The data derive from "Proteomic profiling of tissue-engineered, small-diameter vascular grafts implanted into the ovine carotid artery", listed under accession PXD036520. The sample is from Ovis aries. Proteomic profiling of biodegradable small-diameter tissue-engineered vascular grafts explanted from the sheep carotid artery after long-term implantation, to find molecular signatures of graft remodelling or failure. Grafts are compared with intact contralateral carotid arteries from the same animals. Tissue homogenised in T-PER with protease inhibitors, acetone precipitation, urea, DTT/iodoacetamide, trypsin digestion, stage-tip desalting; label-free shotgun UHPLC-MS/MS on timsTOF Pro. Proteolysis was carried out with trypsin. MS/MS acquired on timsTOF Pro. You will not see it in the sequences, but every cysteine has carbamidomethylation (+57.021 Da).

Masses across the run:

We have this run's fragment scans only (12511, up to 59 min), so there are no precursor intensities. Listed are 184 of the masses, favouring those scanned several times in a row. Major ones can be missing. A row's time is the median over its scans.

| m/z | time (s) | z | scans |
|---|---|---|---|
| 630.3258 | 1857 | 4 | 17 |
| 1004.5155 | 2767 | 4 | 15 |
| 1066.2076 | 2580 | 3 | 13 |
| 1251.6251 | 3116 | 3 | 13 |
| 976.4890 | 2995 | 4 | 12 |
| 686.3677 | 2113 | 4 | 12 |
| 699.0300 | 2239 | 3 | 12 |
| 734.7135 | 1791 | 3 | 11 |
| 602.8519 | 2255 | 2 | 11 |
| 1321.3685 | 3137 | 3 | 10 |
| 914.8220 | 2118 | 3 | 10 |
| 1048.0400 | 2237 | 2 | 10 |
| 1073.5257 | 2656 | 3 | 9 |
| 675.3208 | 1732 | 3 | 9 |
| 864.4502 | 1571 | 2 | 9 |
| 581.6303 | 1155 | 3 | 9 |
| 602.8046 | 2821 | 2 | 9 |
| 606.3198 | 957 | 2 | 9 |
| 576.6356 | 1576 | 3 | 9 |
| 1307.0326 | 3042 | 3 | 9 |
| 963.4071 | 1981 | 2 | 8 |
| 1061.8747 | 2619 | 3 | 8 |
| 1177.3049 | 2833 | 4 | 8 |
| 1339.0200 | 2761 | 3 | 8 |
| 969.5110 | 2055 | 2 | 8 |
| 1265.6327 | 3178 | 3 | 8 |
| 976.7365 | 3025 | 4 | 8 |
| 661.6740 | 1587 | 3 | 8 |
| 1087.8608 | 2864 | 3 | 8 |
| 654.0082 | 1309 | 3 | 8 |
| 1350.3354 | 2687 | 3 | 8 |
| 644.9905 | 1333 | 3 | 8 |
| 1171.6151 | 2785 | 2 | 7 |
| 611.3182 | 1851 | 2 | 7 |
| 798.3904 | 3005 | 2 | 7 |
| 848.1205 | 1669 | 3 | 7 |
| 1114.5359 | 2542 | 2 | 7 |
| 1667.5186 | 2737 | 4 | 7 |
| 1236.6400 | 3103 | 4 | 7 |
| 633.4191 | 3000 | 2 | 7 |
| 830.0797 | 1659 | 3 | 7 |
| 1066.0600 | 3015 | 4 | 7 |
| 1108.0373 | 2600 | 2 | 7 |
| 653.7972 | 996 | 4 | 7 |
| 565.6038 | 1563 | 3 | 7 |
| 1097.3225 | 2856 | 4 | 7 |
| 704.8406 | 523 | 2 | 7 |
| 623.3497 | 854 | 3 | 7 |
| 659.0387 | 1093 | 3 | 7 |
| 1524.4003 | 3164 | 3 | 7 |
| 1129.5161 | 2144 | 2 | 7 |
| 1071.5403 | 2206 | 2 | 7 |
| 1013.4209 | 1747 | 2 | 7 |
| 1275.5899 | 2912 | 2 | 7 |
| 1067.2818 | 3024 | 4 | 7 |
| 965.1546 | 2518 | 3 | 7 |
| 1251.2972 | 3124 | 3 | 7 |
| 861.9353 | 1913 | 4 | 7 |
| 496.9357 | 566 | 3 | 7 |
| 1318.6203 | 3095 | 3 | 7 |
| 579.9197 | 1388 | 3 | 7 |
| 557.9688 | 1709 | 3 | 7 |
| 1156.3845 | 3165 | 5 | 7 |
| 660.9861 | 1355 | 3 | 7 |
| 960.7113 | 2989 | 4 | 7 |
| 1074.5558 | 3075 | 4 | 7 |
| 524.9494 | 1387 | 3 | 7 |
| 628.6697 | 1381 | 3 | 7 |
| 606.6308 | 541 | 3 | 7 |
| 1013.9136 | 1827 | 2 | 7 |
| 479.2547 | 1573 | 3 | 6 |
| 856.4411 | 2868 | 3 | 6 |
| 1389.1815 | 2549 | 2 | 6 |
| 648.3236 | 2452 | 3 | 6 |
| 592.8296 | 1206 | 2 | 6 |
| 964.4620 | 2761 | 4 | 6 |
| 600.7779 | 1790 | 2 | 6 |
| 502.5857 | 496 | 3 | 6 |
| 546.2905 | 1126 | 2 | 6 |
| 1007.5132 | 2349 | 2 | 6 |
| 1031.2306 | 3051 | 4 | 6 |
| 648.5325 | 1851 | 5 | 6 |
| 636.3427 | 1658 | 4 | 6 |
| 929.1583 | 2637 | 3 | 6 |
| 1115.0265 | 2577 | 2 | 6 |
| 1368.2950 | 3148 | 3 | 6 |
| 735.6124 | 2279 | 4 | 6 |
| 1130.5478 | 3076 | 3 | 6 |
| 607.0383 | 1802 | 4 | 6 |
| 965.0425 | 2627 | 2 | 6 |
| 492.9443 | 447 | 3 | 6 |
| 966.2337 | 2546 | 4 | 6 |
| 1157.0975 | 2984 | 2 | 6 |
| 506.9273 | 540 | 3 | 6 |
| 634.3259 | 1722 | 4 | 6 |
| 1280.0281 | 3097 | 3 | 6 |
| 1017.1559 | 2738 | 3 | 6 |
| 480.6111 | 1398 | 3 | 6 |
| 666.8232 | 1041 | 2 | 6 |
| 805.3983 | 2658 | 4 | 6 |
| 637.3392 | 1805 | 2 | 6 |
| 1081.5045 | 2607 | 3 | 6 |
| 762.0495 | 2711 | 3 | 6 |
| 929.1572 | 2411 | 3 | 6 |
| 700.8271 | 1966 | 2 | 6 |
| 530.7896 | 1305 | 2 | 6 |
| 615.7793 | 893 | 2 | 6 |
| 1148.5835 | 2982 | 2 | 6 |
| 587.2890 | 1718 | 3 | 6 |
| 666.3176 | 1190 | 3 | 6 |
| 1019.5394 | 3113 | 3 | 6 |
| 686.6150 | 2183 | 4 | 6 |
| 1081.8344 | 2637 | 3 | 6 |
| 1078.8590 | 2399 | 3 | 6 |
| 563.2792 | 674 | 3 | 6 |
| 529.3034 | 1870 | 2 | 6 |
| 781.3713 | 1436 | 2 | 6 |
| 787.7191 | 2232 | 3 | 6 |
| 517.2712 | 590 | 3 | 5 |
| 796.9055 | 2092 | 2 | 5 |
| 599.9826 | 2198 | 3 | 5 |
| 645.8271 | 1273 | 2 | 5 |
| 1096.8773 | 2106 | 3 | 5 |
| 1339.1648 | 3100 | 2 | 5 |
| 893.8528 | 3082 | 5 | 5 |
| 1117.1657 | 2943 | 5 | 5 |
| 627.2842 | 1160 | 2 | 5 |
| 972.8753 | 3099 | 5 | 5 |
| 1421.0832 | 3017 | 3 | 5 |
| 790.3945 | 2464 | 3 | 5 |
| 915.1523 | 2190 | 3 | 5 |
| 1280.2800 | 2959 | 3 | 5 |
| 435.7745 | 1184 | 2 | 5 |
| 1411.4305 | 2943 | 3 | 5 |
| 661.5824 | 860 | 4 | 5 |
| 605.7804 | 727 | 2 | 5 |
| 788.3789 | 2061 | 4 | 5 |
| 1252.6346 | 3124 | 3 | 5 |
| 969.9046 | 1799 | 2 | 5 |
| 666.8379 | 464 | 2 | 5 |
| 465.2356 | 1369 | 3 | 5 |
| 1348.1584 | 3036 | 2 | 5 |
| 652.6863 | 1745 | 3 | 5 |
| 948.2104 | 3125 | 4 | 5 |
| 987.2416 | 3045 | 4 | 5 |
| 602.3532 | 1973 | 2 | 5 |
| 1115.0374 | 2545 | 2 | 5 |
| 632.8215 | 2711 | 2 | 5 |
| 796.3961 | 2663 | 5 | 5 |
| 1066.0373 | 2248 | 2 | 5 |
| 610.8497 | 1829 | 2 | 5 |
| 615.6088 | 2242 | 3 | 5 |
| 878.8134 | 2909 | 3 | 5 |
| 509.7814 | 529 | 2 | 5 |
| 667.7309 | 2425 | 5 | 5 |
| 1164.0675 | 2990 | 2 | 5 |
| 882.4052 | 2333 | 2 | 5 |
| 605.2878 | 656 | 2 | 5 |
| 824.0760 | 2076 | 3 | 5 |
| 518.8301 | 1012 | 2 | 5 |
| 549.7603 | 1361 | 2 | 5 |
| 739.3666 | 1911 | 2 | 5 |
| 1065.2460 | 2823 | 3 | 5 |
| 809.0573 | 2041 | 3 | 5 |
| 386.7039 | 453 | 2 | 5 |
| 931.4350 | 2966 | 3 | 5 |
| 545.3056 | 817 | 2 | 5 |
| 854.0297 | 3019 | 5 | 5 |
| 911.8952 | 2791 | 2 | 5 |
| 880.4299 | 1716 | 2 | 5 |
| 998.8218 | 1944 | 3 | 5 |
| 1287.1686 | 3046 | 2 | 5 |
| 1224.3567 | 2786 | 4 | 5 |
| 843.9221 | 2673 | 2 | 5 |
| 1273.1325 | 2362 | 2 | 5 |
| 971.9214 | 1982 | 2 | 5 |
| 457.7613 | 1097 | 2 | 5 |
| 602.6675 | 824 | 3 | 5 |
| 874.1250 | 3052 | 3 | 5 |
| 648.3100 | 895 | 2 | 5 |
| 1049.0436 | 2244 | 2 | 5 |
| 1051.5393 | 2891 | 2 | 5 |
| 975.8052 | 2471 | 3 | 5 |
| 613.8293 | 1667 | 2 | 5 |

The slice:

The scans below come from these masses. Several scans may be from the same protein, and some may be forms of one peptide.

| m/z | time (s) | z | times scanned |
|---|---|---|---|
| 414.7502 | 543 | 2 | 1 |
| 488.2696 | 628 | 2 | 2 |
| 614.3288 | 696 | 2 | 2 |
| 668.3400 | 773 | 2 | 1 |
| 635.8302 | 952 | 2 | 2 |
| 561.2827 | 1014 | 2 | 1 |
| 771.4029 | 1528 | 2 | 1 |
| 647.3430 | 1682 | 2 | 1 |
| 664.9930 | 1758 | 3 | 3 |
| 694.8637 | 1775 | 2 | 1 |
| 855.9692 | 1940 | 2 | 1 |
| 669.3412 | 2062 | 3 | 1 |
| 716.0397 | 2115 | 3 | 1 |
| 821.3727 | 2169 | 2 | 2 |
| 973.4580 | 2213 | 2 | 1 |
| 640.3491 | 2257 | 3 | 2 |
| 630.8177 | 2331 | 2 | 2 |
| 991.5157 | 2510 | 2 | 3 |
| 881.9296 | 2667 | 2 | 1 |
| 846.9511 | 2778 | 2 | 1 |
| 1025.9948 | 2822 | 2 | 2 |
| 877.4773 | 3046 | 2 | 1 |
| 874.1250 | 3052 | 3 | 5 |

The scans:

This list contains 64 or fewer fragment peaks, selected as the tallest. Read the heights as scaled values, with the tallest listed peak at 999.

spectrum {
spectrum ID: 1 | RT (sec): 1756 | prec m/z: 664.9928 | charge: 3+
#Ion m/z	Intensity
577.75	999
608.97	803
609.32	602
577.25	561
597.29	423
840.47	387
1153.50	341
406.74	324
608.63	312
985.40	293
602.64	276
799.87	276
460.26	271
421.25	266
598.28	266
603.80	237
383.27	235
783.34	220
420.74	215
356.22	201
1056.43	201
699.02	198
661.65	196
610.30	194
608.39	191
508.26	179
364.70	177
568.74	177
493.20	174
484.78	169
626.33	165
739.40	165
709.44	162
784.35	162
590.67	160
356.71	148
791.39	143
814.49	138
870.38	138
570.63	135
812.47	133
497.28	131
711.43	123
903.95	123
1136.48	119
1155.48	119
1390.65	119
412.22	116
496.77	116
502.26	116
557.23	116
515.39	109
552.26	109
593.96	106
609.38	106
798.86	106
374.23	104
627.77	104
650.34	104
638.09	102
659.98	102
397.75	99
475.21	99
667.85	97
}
Putative peptide: LRLPQMTPADSGEYVCR (prob. 99%)
Fragment assignments: y(10)^2 (577.25) | y(4) (597.29) | b(7) (840.47) | y(10) (1153.50) | y(8) (985.40) | b(8)-H2O^2 (460.26) | b(3) (383.27) | y(6) (783.34) | b(7)^2 (420.74) | y(9) (1056.43) | b(5) (608.39) | y(10)-NH3^2 (568.74) | y(8)^2 (493.20) | y(7) (870.38) | y(10)-NH3 (1136.48) | b(7)-NH3^2 (412.22) | y(11)^2 (627.77)

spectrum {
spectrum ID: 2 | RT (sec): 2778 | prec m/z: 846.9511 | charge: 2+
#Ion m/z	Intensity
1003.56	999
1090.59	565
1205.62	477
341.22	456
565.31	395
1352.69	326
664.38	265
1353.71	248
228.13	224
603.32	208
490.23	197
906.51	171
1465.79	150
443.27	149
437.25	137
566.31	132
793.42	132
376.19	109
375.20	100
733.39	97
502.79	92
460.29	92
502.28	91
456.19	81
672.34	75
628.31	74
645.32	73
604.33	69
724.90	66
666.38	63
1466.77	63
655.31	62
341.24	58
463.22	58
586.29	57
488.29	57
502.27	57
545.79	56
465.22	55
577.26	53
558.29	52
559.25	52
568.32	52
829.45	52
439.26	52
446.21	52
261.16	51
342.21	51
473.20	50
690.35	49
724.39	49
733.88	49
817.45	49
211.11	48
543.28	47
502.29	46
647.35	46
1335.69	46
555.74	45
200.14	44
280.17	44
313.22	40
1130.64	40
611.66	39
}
Putative peptide: INLFDSPLEVQYVR (prob. 99%)
Fragment assignments: y(8) (1003.56) | y(9) (1090.59) | y(10) (1205.62) | b(3) (341.22) | y(4) (565.31) | y(11) (1352.69) | y(5) (664.38) | b(2) (228.13) | b(5) (603.32) | internal NLFD (490.23) | y(7) (906.51) | y(12) (1465.79) | y(3) (437.25) | y(6) (793.42) | internal LFD (376.19) | internal NLF (375.20) | y(12)^2 (733.39) | y(8)^2 (502.28) | b(6)-H2O (672.34) | internal LFDS (463.22) | b(5)-NH3 (586.29) | b(4) (488.29) | y(9)^2 (545.79) | internal LF (261.16) | b(6) (690.35) | y(12)-H2O^2 (724.39) | b(2)-NH3 (211.11) | y(5)-NH3 (647.35) | a(2) (200.14) | a(3) (313.22)

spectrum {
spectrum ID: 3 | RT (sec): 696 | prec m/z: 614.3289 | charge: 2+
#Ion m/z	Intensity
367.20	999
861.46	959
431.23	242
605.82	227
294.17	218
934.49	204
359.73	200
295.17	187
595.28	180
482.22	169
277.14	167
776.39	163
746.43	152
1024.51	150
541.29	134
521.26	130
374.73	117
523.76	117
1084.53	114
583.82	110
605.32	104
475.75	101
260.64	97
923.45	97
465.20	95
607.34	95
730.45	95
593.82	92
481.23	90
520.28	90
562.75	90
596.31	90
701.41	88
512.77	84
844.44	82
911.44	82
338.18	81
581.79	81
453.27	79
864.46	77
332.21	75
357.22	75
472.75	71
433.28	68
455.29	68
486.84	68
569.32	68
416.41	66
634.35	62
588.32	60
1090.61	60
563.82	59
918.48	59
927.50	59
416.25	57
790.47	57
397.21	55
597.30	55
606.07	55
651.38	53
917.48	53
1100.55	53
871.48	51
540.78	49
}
Putative peptide: HRPELIDYGK (prob. 99%)
Fragment assignments: y(3) (367.20) | b(7) (861.46) | b(7)^2 (431.23) | prec-NH3^2 (605.82) | b(2) (294.17) | y(8) (934.49) | y(4) (482.22) | b(2)-NH3 (277.14) | b(6) (746.43) | b(8) (1024.51) | prec-H2O^2 (605.32) | y(4)-NH3 (465.20) | b(8)^2 (512.77) | b(7)-NH3 (844.44) | y(9) (1090.61) | y(8)-NH3 iso1 (918.48) | y(8)-NH3 (917.48)

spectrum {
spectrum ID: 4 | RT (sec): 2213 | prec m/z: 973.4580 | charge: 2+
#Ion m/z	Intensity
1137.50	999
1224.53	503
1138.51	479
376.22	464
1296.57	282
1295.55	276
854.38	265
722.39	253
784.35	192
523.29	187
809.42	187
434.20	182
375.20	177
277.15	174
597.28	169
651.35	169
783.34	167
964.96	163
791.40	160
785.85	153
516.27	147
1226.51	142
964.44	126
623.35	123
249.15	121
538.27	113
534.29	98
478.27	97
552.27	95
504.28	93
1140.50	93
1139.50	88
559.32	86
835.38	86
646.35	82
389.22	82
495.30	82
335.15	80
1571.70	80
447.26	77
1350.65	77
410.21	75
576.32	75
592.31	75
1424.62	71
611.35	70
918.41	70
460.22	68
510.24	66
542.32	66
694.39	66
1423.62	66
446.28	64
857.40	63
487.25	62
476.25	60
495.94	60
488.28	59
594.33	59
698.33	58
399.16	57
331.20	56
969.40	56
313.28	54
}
Putative peptide: LYVFQASPADAGEYVCR (prob. 99%)
Fragment assignments: y(10) (1137.50) | y(11) (1224.53) | b(3) (376.22) | y(7) (854.38) | b(6) (722.39) | b(4) (523.29) | b(7) (809.42) | internal FQAS (434.20) | internal VFQ (375.20) | b(2) (277.15) | y(4) (597.28) | b(5) (651.35) | y(6) (783.34) | b(7)-H2O (791.40) | y(14)^2 (785.85) | prec-H2O^2 (964.44) | a(5) (623.35) | internal YVFQ (538.27) | y(15)^2 (835.38) | a(4) (495.30) | y(2) (335.15) | y(13) iso1 (1424.62) | a(6) (694.39) | y(13) (1423.62) | y(8) (969.40)

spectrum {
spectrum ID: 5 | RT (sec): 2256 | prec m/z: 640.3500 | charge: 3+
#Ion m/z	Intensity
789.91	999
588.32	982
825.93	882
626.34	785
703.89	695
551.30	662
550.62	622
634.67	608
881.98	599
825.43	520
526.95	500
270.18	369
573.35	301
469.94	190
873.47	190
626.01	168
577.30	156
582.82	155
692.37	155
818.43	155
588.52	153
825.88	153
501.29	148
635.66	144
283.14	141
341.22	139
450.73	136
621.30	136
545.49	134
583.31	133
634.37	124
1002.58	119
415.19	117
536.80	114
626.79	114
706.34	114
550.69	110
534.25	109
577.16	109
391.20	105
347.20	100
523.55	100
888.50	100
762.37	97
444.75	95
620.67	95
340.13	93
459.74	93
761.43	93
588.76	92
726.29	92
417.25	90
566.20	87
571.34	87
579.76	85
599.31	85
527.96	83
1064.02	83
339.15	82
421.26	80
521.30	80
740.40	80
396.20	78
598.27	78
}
Putative peptide: (+43.01)-ILAGDKNYITVDELRR (prob. 80%)
Fragment assignments: y(13)^2 (789.91) | y(15)^3 (588.32) | y(14)^2 iso1 (825.93) | y(11)^2 (703.89) | y(14)^3 (550.62) | prec-NH3^3 (634.67) | y(15)^2 (881.98) | y(14)^2 (825.43) | y(13)^3 (526.95) | b(2) (270.18) | y(4) (573.35) | y(15)-NH3^2 (873.47) | y(9)^2 (582.82) | y(8)^2 (501.29) | b(3) (341.22) | b(8)-H2O^2 (450.73) | internal GDKN (415.19) | y(7) (888.50) | y(7)^2 (444.75) | b(8)^2 (459.74)

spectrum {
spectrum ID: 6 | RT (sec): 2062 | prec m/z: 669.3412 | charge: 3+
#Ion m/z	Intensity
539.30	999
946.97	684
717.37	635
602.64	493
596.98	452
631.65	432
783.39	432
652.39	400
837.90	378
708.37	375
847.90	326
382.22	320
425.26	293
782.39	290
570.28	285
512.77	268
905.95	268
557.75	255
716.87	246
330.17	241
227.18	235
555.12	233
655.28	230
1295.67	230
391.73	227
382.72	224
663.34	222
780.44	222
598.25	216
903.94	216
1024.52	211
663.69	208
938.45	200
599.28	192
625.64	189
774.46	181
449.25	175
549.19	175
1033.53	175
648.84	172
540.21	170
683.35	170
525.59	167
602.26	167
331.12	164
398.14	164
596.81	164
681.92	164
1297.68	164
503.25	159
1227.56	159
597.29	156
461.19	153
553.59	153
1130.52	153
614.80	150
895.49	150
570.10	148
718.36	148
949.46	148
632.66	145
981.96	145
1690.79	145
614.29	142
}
Putative peptide: ISIEMHGTLEDQLNHLR (prob. 99%)
Fragment assignments: y(4) (539.30) | y(16)^2 (946.97) | y(15)^3 (602.64) | y(16)^3 (631.65) | y(5) (652.39) | y(14)-H2O^2 (837.90) | y(3) (425.26) | y(13)^2 (782.39) | y(8)^2 (512.77) | y(12)^2 (716.87) | internal SIE (330.17) | y(11) (1295.67) | prec-H2O^3 (663.34) | y(6) (780.44) | y(8) (1024.52) | y(16)-NH3^2 (938.45) | y(7) (895.49)

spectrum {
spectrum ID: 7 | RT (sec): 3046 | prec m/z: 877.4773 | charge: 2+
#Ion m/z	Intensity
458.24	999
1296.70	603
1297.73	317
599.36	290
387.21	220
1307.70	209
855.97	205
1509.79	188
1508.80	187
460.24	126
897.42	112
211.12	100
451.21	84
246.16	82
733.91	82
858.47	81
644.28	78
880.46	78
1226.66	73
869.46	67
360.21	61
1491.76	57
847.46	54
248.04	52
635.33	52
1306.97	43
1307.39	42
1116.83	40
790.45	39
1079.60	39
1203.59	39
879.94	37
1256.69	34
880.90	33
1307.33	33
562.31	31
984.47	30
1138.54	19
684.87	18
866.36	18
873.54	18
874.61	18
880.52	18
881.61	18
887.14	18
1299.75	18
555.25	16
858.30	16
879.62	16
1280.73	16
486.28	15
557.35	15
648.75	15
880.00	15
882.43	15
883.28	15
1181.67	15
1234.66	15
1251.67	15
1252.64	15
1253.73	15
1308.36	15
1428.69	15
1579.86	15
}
Putative peptide: (+43.01)-MLVVLLQANRDPDAR (prob. 85%)
Fragment assignments: y(4) (458.24) | b(11) (1296.70) | b(5) (599.36) | b(3) (387.21) | b(13) (1508.80) | y(8)-NH3 (897.42) | y(2) (246.16) | y(13)^2 (733.91) | b(13)-NH3 (1491.76) | y(14)^2 (790.45) | y(10)-NH3 (1138.54) | y(5)-H2O (555.25) | b(4) (486.28) | b(10) (1181.67) | y(11)-NH3 (1251.67)

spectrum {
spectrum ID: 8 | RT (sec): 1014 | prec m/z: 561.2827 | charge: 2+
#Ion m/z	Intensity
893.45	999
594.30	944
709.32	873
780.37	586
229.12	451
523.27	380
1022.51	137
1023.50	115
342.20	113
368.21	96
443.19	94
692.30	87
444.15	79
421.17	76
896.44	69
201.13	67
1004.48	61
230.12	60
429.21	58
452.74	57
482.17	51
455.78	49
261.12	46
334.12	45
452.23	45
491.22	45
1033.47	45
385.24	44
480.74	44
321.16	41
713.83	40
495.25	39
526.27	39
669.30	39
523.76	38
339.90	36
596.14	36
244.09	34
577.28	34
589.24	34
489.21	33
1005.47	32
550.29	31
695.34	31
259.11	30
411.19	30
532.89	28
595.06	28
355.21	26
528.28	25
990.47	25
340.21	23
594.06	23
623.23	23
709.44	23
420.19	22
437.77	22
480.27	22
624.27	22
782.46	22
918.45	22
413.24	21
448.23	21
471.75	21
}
Putative peptide: VELADAGQYR (prob. 99%)
Fragment assignments: y(8) (893.45) | y(5) (594.30) | y(6) (709.32) | y(7) (780.37) | b(2) (229.12) | y(4) (523.27) | b(3) (342.20) | y(6)-NH3 (692.30) | a(2) (201.13) | y(9)-H2O (1004.48) | y(2)-NH3 (321.16) | y(5)-NH3 (577.28) | y(9)-NH3 (1005.47) | internal AGQY (420.19) | b(4) (413.24) | y(3)-H2O (448.23)

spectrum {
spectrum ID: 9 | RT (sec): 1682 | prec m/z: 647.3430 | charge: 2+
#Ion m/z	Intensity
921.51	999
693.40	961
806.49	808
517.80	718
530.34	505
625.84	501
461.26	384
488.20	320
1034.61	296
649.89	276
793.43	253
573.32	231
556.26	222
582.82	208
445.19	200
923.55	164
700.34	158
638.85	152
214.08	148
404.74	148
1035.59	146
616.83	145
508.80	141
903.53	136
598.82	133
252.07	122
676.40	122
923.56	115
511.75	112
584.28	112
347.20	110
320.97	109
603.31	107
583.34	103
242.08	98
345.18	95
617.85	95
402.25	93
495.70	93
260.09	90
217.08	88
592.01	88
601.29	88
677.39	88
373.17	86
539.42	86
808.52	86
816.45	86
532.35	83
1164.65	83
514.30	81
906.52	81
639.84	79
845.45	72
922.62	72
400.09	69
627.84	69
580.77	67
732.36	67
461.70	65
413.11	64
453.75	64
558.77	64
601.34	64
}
Putative peptide: (+43.01)-SEIDLYNIRK (prob. 85%)
Fragment assignments: y(7) (921.51) | y(5) (693.40) | y(6) (806.49) | y(8)^2 (517.80) | y(4) (530.34) | y(7)^2 (461.26) | b(4) (488.20) | y(8) (1034.61) | y(9)-H2O^2 (573.32) | y(8)-H2O^2 (508.80) | y(5)^2 (347.20) | b(2)-H2O (242.08) | a(3) (345.18) | b(2) (260.09) | b(5) (601.29) | b(3) (373.17)

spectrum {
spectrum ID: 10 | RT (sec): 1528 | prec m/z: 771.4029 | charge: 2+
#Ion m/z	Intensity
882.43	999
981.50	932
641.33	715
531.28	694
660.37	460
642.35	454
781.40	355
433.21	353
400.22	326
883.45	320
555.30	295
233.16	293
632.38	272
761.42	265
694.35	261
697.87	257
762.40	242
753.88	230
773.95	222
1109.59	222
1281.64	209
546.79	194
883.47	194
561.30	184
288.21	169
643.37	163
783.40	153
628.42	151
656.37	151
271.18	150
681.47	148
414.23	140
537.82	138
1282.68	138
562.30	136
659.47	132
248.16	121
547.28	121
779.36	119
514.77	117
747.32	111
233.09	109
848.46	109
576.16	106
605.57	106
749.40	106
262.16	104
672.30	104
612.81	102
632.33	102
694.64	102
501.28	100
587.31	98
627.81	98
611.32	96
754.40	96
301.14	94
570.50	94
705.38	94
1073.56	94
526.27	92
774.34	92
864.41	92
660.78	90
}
Putative peptide: FLGDKVTSYGGELR (prob. 99%)
Fragment assignments: y(8) (882.43) | y(9) (981.50) | y(12)^2 (641.33) | y(5) (531.28) | b(6) (660.37) | b(6)-H2O (642.35) | y(7) (781.40) | b(4) (433.21) | y(3)-NH3 (400.22) | y(10)^2 (555.30) | a(2) (233.16) | a(6) (632.38) | b(7) (761.42) | y(6) (694.35) | y(13)^2 (697.87) | prec-H2O^2 (762.40) | y(10) (1109.59) | y(12) (1281.64) | y(10)-NH3^2 (546.79) | b(5) (561.30) | y(2) (288.21) | y(2)-NH3 (271.18) | b(8) (848.46) | y(11)^2 (612.81) | b(12)^2 (627.81) | b(10)-NH3^2 (526.27) | y(8)-H2O (864.41)

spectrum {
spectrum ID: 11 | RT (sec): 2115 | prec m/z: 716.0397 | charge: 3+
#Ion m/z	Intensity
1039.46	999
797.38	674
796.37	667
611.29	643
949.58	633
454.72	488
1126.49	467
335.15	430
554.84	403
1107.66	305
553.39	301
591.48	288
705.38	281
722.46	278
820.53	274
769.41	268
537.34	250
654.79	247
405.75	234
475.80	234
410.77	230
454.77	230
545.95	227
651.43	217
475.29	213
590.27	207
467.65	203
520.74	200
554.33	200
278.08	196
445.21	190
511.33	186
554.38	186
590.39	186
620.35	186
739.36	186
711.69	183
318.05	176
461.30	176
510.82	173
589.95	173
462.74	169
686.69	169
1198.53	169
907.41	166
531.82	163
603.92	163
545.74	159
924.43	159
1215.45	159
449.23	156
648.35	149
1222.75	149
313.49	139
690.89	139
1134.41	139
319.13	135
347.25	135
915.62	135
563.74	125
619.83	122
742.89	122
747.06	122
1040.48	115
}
Putative peptide: GILRLPAVEASDQGQYLCR (prob. 99%)
Fragment assignments: y(8) (1039.46) | y(14)^2 (797.38) | y(6) (796.37) | y(4) (611.29) | b(9) (949.58) | y(9) (1126.49) | y(2) (335.15) | b(11) (1107.66) | b(5) (553.39) | b(8) (820.53) | y(11)-H2O^2 (654.79) | b(9)^2 iso1 (475.80) | b(8)^2 (410.77) | b(9)^2 (475.29) | y(10)-H2O^2 (590.27) | b(11)^2 (554.33) | y(5) (739.36) | b(10)^2 (510.82) | y(7)-NH3 (907.41) | y(7) (924.43) | y(9)^2 (563.74)

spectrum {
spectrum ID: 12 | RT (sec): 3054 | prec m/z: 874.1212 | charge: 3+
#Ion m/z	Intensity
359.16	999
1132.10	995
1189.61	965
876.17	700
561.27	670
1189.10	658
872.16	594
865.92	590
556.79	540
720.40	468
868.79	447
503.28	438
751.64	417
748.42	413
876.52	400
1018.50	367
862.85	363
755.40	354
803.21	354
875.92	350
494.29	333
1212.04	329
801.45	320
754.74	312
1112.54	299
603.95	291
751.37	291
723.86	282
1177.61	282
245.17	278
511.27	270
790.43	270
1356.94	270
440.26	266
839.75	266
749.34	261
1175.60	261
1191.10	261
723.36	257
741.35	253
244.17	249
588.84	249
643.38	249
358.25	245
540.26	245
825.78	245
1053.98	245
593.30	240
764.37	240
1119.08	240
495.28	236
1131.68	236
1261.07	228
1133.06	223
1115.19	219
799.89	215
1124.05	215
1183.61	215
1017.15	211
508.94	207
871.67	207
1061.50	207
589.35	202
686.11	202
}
Putative peptide: KDDPLTNLNTAFDVAEKYLDIPK (prob. 90%)
Fragment assignments: b(3) (359.16) | b(21)^2 (1189.10) | b(10)^2 (556.79) | y(8)^2 (503.28) | y(6) (748.42) | y(7) (876.52) | b(18)^2 (1018.50) | y(8)-H2O^2 (494.29) | y(20)^3 (754.74) | b(10) (1112.54) | b(13)^2 iso1 (723.86) | b(13)^2 (723.36) | y(2) (244.17) | b(14)-NH3^2 (764.37) | b(15)-NH3^2 (799.89) | b(20)-NH3^2 (1124.05) | b(11) (1183.61)

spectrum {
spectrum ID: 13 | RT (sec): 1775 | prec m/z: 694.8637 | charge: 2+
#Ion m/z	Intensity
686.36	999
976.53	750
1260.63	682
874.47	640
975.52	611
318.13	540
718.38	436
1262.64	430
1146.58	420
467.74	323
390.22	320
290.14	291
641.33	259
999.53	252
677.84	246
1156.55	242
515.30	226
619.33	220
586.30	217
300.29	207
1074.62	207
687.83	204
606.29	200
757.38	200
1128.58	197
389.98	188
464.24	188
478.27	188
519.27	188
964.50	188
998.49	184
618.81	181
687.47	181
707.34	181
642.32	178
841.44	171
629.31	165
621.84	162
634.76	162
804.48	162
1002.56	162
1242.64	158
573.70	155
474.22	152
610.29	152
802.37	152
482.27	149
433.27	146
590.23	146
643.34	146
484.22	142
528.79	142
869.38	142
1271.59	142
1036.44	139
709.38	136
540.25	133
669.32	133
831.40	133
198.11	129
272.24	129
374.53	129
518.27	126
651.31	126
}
Putative peptide: KNFGTSLYSMIK (prob. 99%)
Fragment assignments: prec-NH3^2 (686.36) | y(11) (1260.63) | y(10) (1146.58) | b(3) (390.22) | y(5) (641.33) | y(9) (999.53) | y(10)-H2O (1128.58) | y(4) (478.27) | b(9) (998.49) | y(7) (841.44) | b(11) (1242.64)

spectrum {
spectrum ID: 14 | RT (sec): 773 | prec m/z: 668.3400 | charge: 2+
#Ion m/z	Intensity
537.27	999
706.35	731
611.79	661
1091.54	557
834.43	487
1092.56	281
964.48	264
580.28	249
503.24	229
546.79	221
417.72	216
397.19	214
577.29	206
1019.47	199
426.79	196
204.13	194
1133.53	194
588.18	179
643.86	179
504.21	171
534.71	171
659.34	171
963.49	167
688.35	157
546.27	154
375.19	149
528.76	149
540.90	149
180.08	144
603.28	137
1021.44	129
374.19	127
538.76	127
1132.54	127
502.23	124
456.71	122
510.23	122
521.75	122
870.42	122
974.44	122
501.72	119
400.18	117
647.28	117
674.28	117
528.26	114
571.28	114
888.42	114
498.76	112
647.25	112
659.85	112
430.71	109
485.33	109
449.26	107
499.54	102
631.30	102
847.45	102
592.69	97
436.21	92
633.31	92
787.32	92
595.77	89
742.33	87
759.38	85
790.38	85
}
Putative peptide: LMQEKEEMIGK (prob. 99%)
Fragment assignments: y(9)-H2O^2 (537.27) | y(6) (706.35) | y(10)^2 (611.79) | y(9) (1091.54) | y(7) (834.43) | y(7)^2 (417.72) | b(8) (1019.47) | prec-H2O^2 (659.34) | y(8) (963.49) | y(6)-H2O (688.35) | y(9)^2 (546.27) | y(10)-NH3^2 (603.28) | b(9) (1132.54) | b(4) (502.23) | b(8)^2 (510.23) | b(7)-H2O (870.42) | b(8)-NH3^2 (501.72) | b(7) (888.42) | b(6)-NH3 (742.33) | b(6) (759.38)

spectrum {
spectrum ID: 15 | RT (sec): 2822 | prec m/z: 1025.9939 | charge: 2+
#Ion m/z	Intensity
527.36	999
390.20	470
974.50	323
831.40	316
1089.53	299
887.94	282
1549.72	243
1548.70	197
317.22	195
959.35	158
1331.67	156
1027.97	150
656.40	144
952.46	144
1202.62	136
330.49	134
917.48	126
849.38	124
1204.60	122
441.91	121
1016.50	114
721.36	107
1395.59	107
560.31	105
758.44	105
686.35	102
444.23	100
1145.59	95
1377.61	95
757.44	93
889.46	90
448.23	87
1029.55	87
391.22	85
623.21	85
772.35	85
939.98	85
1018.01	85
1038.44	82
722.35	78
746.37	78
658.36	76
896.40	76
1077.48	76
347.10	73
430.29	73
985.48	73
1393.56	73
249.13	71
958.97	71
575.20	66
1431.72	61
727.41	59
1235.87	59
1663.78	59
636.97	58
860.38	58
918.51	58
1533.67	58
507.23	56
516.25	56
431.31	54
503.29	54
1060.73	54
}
Putative peptide: FELLGCELDGCTEPLGLK (prob. 99%)
Fragment assignments: y(5) (527.36) | b(3) (390.20) | y(9) (974.50) | y(15)^2 (831.40) | y(10) (1089.53) | y(16)^2 (887.94) | y(14) (1548.70) | y(3) (317.22) | y(6) (656.40) | y(17)^2 (952.46) | y(11) (1202.62) | y(8) (917.48) | b(7) (849.38) | b(12) (1395.59) | b(5) (560.31) | internal LLGC (444.23) | y(7) (757.44) | b(9) (1077.48) | a(2) (249.13) | b(4) (503.29)

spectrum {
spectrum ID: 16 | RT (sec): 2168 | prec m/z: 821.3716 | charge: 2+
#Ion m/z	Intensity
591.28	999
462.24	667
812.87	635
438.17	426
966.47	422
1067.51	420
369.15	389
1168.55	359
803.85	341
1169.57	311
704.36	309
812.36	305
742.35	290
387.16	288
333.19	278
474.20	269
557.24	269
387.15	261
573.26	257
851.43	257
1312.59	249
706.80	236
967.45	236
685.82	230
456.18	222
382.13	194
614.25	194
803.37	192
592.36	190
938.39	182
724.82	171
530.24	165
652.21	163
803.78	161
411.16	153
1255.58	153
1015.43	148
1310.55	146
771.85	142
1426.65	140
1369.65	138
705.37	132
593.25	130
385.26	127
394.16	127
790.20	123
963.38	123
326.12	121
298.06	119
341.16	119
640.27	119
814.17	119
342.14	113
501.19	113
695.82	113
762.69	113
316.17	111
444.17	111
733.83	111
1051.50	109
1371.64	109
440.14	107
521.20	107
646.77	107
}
Putative peptide: TGGGGGSTTDFLEEWK (prob. 99%)
Fragment assignments: y(4) (591.28) | y(3) (462.24) | prec-NH3^2 (812.87) | y(7) (966.47) | y(8) (1067.51) | b(6)-H2O (369.15) | y(9) (1168.55) | y(5) (704.36) | prec-H2O^2 (812.36) | y(14)^2 (742.35) | b(6) (387.16) | y(2) (333.19) | b(7) (474.20) | b(8)-H2O (557.24) | y(4)-H2O (573.26) | y(6) (851.43) | y(11) (1312.59) | b(7)-H2O (456.18) | b(11) (938.39) | y(10) (1255.58) | y(13) (1426.65) | y(12) (1369.65) | y(2)-NH3 (316.17) | y(14)-NH3^2 (733.83)

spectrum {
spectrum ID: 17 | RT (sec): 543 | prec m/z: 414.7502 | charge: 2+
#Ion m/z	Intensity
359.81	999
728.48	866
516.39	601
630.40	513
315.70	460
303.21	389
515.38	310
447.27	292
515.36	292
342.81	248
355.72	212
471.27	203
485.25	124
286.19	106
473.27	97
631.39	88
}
Putative peptide: TPDVLKR (prob. 90%)
Fragment assignments: y(5) (630.40) | y(5)^2 (315.70) | y(2) (303.21) | y(4) (515.36) | y(6)-NH3^2 (355.72) | y(2)-NH3 (286.19)

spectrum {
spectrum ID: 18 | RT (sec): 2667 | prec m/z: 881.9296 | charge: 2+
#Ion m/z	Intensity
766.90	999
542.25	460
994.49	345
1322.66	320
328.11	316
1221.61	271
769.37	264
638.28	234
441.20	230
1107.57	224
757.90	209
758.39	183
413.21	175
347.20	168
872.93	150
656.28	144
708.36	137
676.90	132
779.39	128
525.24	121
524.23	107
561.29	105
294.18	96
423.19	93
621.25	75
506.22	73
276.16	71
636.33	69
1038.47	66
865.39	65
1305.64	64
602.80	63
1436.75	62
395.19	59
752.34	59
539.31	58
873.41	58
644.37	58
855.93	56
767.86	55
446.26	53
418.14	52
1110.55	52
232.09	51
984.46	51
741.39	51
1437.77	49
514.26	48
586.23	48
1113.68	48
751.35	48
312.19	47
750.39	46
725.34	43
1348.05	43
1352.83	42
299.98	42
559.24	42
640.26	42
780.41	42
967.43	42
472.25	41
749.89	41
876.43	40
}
Putative peptide: DDPLTNLNTAFDVAEK (prob. 99%)
Fragment assignments: y(14)^2 (766.90) | b(5) (542.25) | y(9) (994.49) | y(12) (1322.66) | b(3) (328.11) | y(11) (1221.61) | b(7) (769.37) | b(6)-H2O (638.28) | b(4) (441.20) | y(10) (1107.57) | y(14)-H2O^2 (757.90) | y(14)-NH3^2 (758.39) | a(4) (413.21) | y(3) (347.20) | prec-H2O^2 (872.93) | b(6) (656.28) | y(6) (708.36) | y(7) (779.39) | b(5)-H2O (524.23) | y(5) (561.29) | internal PLT-H2O (294.18) | b(4)-H2O (423.19) | y(2) (276.16) | b(10)-NH3 (1038.47) | y(12)-NH3 (1305.64) | y(11)-NH3^2 (602.80) | b(7)-NH3 (752.34) | prec-NH3^2 (873.41) | y(4) (446.26) | b(9) (984.46) | internal PLT (312.19) | b(9)-NH3 (967.43)

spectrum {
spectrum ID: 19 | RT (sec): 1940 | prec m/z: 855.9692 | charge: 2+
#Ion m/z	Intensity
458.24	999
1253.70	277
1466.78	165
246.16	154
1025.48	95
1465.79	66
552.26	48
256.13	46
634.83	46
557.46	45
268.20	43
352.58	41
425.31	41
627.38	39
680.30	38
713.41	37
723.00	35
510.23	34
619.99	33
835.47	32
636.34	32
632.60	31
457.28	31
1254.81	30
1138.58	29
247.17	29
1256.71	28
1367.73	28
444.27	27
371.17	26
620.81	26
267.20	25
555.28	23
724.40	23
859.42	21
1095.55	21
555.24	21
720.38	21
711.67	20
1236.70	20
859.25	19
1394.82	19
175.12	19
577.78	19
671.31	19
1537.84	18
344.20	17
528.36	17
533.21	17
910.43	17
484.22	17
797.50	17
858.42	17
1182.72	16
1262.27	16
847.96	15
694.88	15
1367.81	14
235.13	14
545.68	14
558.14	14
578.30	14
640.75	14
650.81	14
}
Relative to scan 7, this peptide measures about 43.02 Da lighter. Shared peaks include scan 7's y(2) and y(4). Moved by the same mass: scan 7's b(3) to 344.20, b(11) to 1253.70, b(13) to 1465.79.
Putative peptide: MLVVLLQANRDPDAR (prob. 99%)
Fragment assignments: y(4) (458.24) | b(11) (1253.70) | y(13) (1466.78) | y(2) (246.16) | y(9)-NH3 (1025.48) | b(13) (1465.79) | y(11)^2 (634.83) | internal LVVL (425.31) | y(10)-NH3 (1138.58) | y(12) (1367.73) | b(13)-H2O^2 (724.40) | b(11)-NH3 (1236.70) | y(1) (175.12) | b(3) (344.20) | internal RDPD (484.22) | b(7) (797.50) | y(10)^2 (578.30)

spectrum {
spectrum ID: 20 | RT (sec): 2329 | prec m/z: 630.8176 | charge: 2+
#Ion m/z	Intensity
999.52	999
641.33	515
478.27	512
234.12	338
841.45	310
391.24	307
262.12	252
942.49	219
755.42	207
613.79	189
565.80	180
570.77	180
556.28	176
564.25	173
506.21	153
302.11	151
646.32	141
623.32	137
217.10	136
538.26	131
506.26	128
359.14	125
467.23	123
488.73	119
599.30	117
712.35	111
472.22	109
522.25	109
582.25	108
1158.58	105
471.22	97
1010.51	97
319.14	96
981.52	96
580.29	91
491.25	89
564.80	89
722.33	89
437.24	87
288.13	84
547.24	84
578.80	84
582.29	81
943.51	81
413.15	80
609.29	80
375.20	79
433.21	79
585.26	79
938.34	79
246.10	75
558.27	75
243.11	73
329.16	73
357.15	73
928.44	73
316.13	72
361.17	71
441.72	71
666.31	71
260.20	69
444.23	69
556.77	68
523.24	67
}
Compared with scan 13, this peptide measures about 128.09 Da lighter. The peaks in common include that scan's y(4), y(5), y(7) and y(9). Shifted by that mass: scan 13's b(3) to 262.12 (b(2) here).
Putative peptide: NFGTSLYSMIK (prob. 99%)
Fragment assignments: y(9) (999.52) | y(5) (641.33) | y(4) (478.27) | a(2) (234.12) | y(7) (841.45) | y(3) (391.24) | b(2) (262.12) | y(8) (942.49) | b(3)-NH3 (302.11) | y(5)-H2O (623.32) | b(3) (319.14) | y(9)-H2O (981.52) | y(9)-H2O^2 (491.25) | y(10)-H2O^2 (564.80) | y(2) (260.20)

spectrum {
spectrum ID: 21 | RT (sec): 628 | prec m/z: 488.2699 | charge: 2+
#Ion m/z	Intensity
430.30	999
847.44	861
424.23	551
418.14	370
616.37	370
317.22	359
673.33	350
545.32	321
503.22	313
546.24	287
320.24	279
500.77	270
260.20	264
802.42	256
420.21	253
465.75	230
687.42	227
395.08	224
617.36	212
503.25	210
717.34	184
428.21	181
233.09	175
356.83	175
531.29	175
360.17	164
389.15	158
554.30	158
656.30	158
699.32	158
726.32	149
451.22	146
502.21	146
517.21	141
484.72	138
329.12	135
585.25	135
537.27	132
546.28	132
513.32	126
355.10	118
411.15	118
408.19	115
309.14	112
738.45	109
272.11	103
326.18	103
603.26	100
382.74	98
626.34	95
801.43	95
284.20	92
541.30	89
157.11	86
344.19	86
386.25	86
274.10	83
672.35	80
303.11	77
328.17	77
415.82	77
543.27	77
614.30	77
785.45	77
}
Putative peptide: KCAADLGLK (prob. 99%)
Fragment assignments: y(4) (430.30) | y(8) (847.44) | y(8)^2 (424.23) | internal CAAD (418.14) | y(6) (616.37) | y(3) (317.22) | y(5) (545.32) | b(5) (546.24) | y(2) (260.20) | b(3) (360.17) | b(7)-NH3 (699.32) | b(2)-NH3 (272.11) | internal LGL (284.20) | internal CAA (303.11)

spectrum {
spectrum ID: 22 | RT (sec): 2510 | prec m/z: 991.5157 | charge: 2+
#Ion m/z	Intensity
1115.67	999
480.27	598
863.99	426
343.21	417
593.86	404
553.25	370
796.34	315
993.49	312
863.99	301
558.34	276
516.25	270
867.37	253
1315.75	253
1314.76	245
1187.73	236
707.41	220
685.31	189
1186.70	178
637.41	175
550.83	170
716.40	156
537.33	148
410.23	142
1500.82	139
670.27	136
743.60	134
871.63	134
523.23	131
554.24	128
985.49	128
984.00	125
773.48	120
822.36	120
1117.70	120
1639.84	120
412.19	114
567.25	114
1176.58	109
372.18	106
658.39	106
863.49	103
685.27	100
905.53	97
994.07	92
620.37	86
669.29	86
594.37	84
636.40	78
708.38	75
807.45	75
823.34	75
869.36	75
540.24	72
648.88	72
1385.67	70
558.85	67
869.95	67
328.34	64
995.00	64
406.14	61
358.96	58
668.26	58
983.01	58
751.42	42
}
Putative peptide: CLPQ(-17.03)ADQAPLVVQVHPAR (prob. 70%)
Fragment assignments: y(10) (1115.67) | y(4) (480.27) | y(3) (343.21) | y(11)^2 (593.86) | b(5) (553.25) | b(7) (796.34) | y(10)^2 (558.34) | b(8) (867.37) | y(12) iso1 (1315.75) | y(12) (1314.76) | y(6) (707.41) | y(11) (1186.70) | y(14) (1500.82) | b(15) (1639.84) | b(11) (1176.58) | y(8) (905.53) | b(13)-H2O (1385.67) | b(6) (668.26) | prec-NH3^2 (983.01)

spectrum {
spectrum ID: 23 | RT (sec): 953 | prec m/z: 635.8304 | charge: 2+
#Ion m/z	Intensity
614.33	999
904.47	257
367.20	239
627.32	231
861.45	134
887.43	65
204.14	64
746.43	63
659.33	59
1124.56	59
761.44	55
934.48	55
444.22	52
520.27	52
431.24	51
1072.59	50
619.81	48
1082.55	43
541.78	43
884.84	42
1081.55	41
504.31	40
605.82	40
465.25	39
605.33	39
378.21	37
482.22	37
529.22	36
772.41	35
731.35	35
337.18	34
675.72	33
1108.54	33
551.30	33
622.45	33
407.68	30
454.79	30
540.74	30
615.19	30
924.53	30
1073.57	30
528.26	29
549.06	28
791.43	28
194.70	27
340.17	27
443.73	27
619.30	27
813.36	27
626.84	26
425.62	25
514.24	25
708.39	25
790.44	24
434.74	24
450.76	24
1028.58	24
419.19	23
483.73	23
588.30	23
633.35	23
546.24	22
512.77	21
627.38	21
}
Relative to scan 3, the neutral mass is about 43.00 Da heavier. Recurring here: scan 3's y(3), y(4) and y(8). Shifted by that mass: that scan's b(2) to 337.18, b(7) to 904.47.
Putative peptide: (+43.01)-HRPELIDYGK (prob. 85%)
Fragment assignments: b(7) (904.47) | y(3) (367.20) | prec-NH3^2 (627.32) | b(7)-NH3 (887.43) | b(5)-NH3 (659.33) | b(9) (1124.56) | y(8) (934.48) | b(7)-NH3^2 (444.22) | y(9)-H2O (1072.59) | y(4) (482.22) | b(6)-NH3 (772.41) | b(2) (337.18) | y(9)-NH3 (1073.57) | b(7)-H2O^2 (443.73) | prec-H2O^2 (626.84) | y(6) (708.39) | b(4)-NH3 (546.24)

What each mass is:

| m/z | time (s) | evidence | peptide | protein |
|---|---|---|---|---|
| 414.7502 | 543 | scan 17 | TPDVLKR | STIP1 |
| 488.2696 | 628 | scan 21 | KCAADLGLK | HINT1 |
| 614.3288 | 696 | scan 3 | HRPELIDYGK | Uncharacterized protein (A0A6P7E9J3) |
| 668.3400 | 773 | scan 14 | LMQEKEEMIGK | PAWR |
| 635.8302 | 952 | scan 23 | (+43.01)-HRPELIDYGK | Uncharacterized protein (A0A6P7E9J3) |
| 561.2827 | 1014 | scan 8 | VELADAGQYR | HSPG2 |
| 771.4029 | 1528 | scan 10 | FLGDKVTSYGGELR | HSPG2 |
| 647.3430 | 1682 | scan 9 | (+43.01)-SEIDLYNIRK | Annexin (A0A6P3TEE5) |
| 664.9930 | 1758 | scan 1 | LRLPQMTPADSGEYVCR | HSPG2 |
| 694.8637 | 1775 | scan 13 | KNFGTSLYSMIK | Annexin (A0A6P3TEE5) |
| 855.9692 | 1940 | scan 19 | MLVVLLQANRDPDAR | Annexin (A0A6P3TEE5) |
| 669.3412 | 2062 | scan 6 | ISIEMHGTLEDQLNHLR | Uncharacterized protein (A0A6P7E9J3) |
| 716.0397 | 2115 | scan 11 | GILRLPAVEASDQGQYLCR | HSPG2 |
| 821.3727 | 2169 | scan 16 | TGGGGGSTTDFLEEWK | PAWR |
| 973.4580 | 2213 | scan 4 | LYVFQASPADAGEYVCR | HSPG2 |
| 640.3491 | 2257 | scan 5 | (+43.01)-ILAGDKNYITVDELRR (uncertain) | Uncharacterized protein (A0A6P7E9J3), if the peptide is right |
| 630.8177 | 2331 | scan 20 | NFGTSLYSMIK | Annexin (A0A6P3TEE5) |
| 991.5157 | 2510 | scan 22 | CLPQ(-17.03)ADQAPLVVQVHPAR (uncertain) | HSPG2, if the peptide is right |
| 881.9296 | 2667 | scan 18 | DDPLTNLNTAFDVAEK | Uncharacterized protein (A0A6P7E9J3) |
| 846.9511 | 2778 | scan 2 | INLFDSPLEVQYVR | Hyaluronan and proteoglycan link protein 3 (A0A835ZXX5) |
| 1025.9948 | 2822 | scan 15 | FELLGCELDGCTEPLGLK | Hyaluronan and proteoglycan link protein 3 (A0A835ZXX5) |
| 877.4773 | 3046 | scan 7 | (+43.01)-MLVVLLQANRDPDAR | Annexin (A0A6P3TEE5) |
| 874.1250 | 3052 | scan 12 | KDDPLTNLNTAFDVAEKYLDIPK | Uncharacterized protein (A0A6P7E9J3) |

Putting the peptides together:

- Scans 1, 4, 8, 10 and 11: 5 peptides of Heparan sulfate proteoglycan 2 (HSPG2, A0AC11E6S3). These scans cover residues 998-1011, 1918-1936, 2307-2323, 2499-2515 and 3555-3564 of its 4401 residues. Scan 22 may belong here too.
- Scans 2 and 15: 2 peptides of Hyaluronan and proteoglycan link protein 3 (JEQ12_007709, A0A835ZXX5). These scans cover residues 236-249 and 263-280 of its 805 residues.
- Scans 3, 6, 12, 18 and 23: 4 peptides of Uncharacterized protein (JEQ12_018405, A0A6P7E9J3). These scans cover residues 186-195, 198-220 and 656-672 of its 914 residues. Scan 5 may belong here too.
- Scans 7, 9, 13, 19 and 20: 4 peptides of Annexin (JEQ12_017167, A0A6P3TEE5). These scans cover residues 152-166, 277-286 and 290-301 of its 321 residues.
- Scans 14 and 16: 2 peptides of Pro-apoptotic WT1 regulator (PAWR, A0AC11B022). These scans cover residues 8-23 and 297-307 of its 383 residues.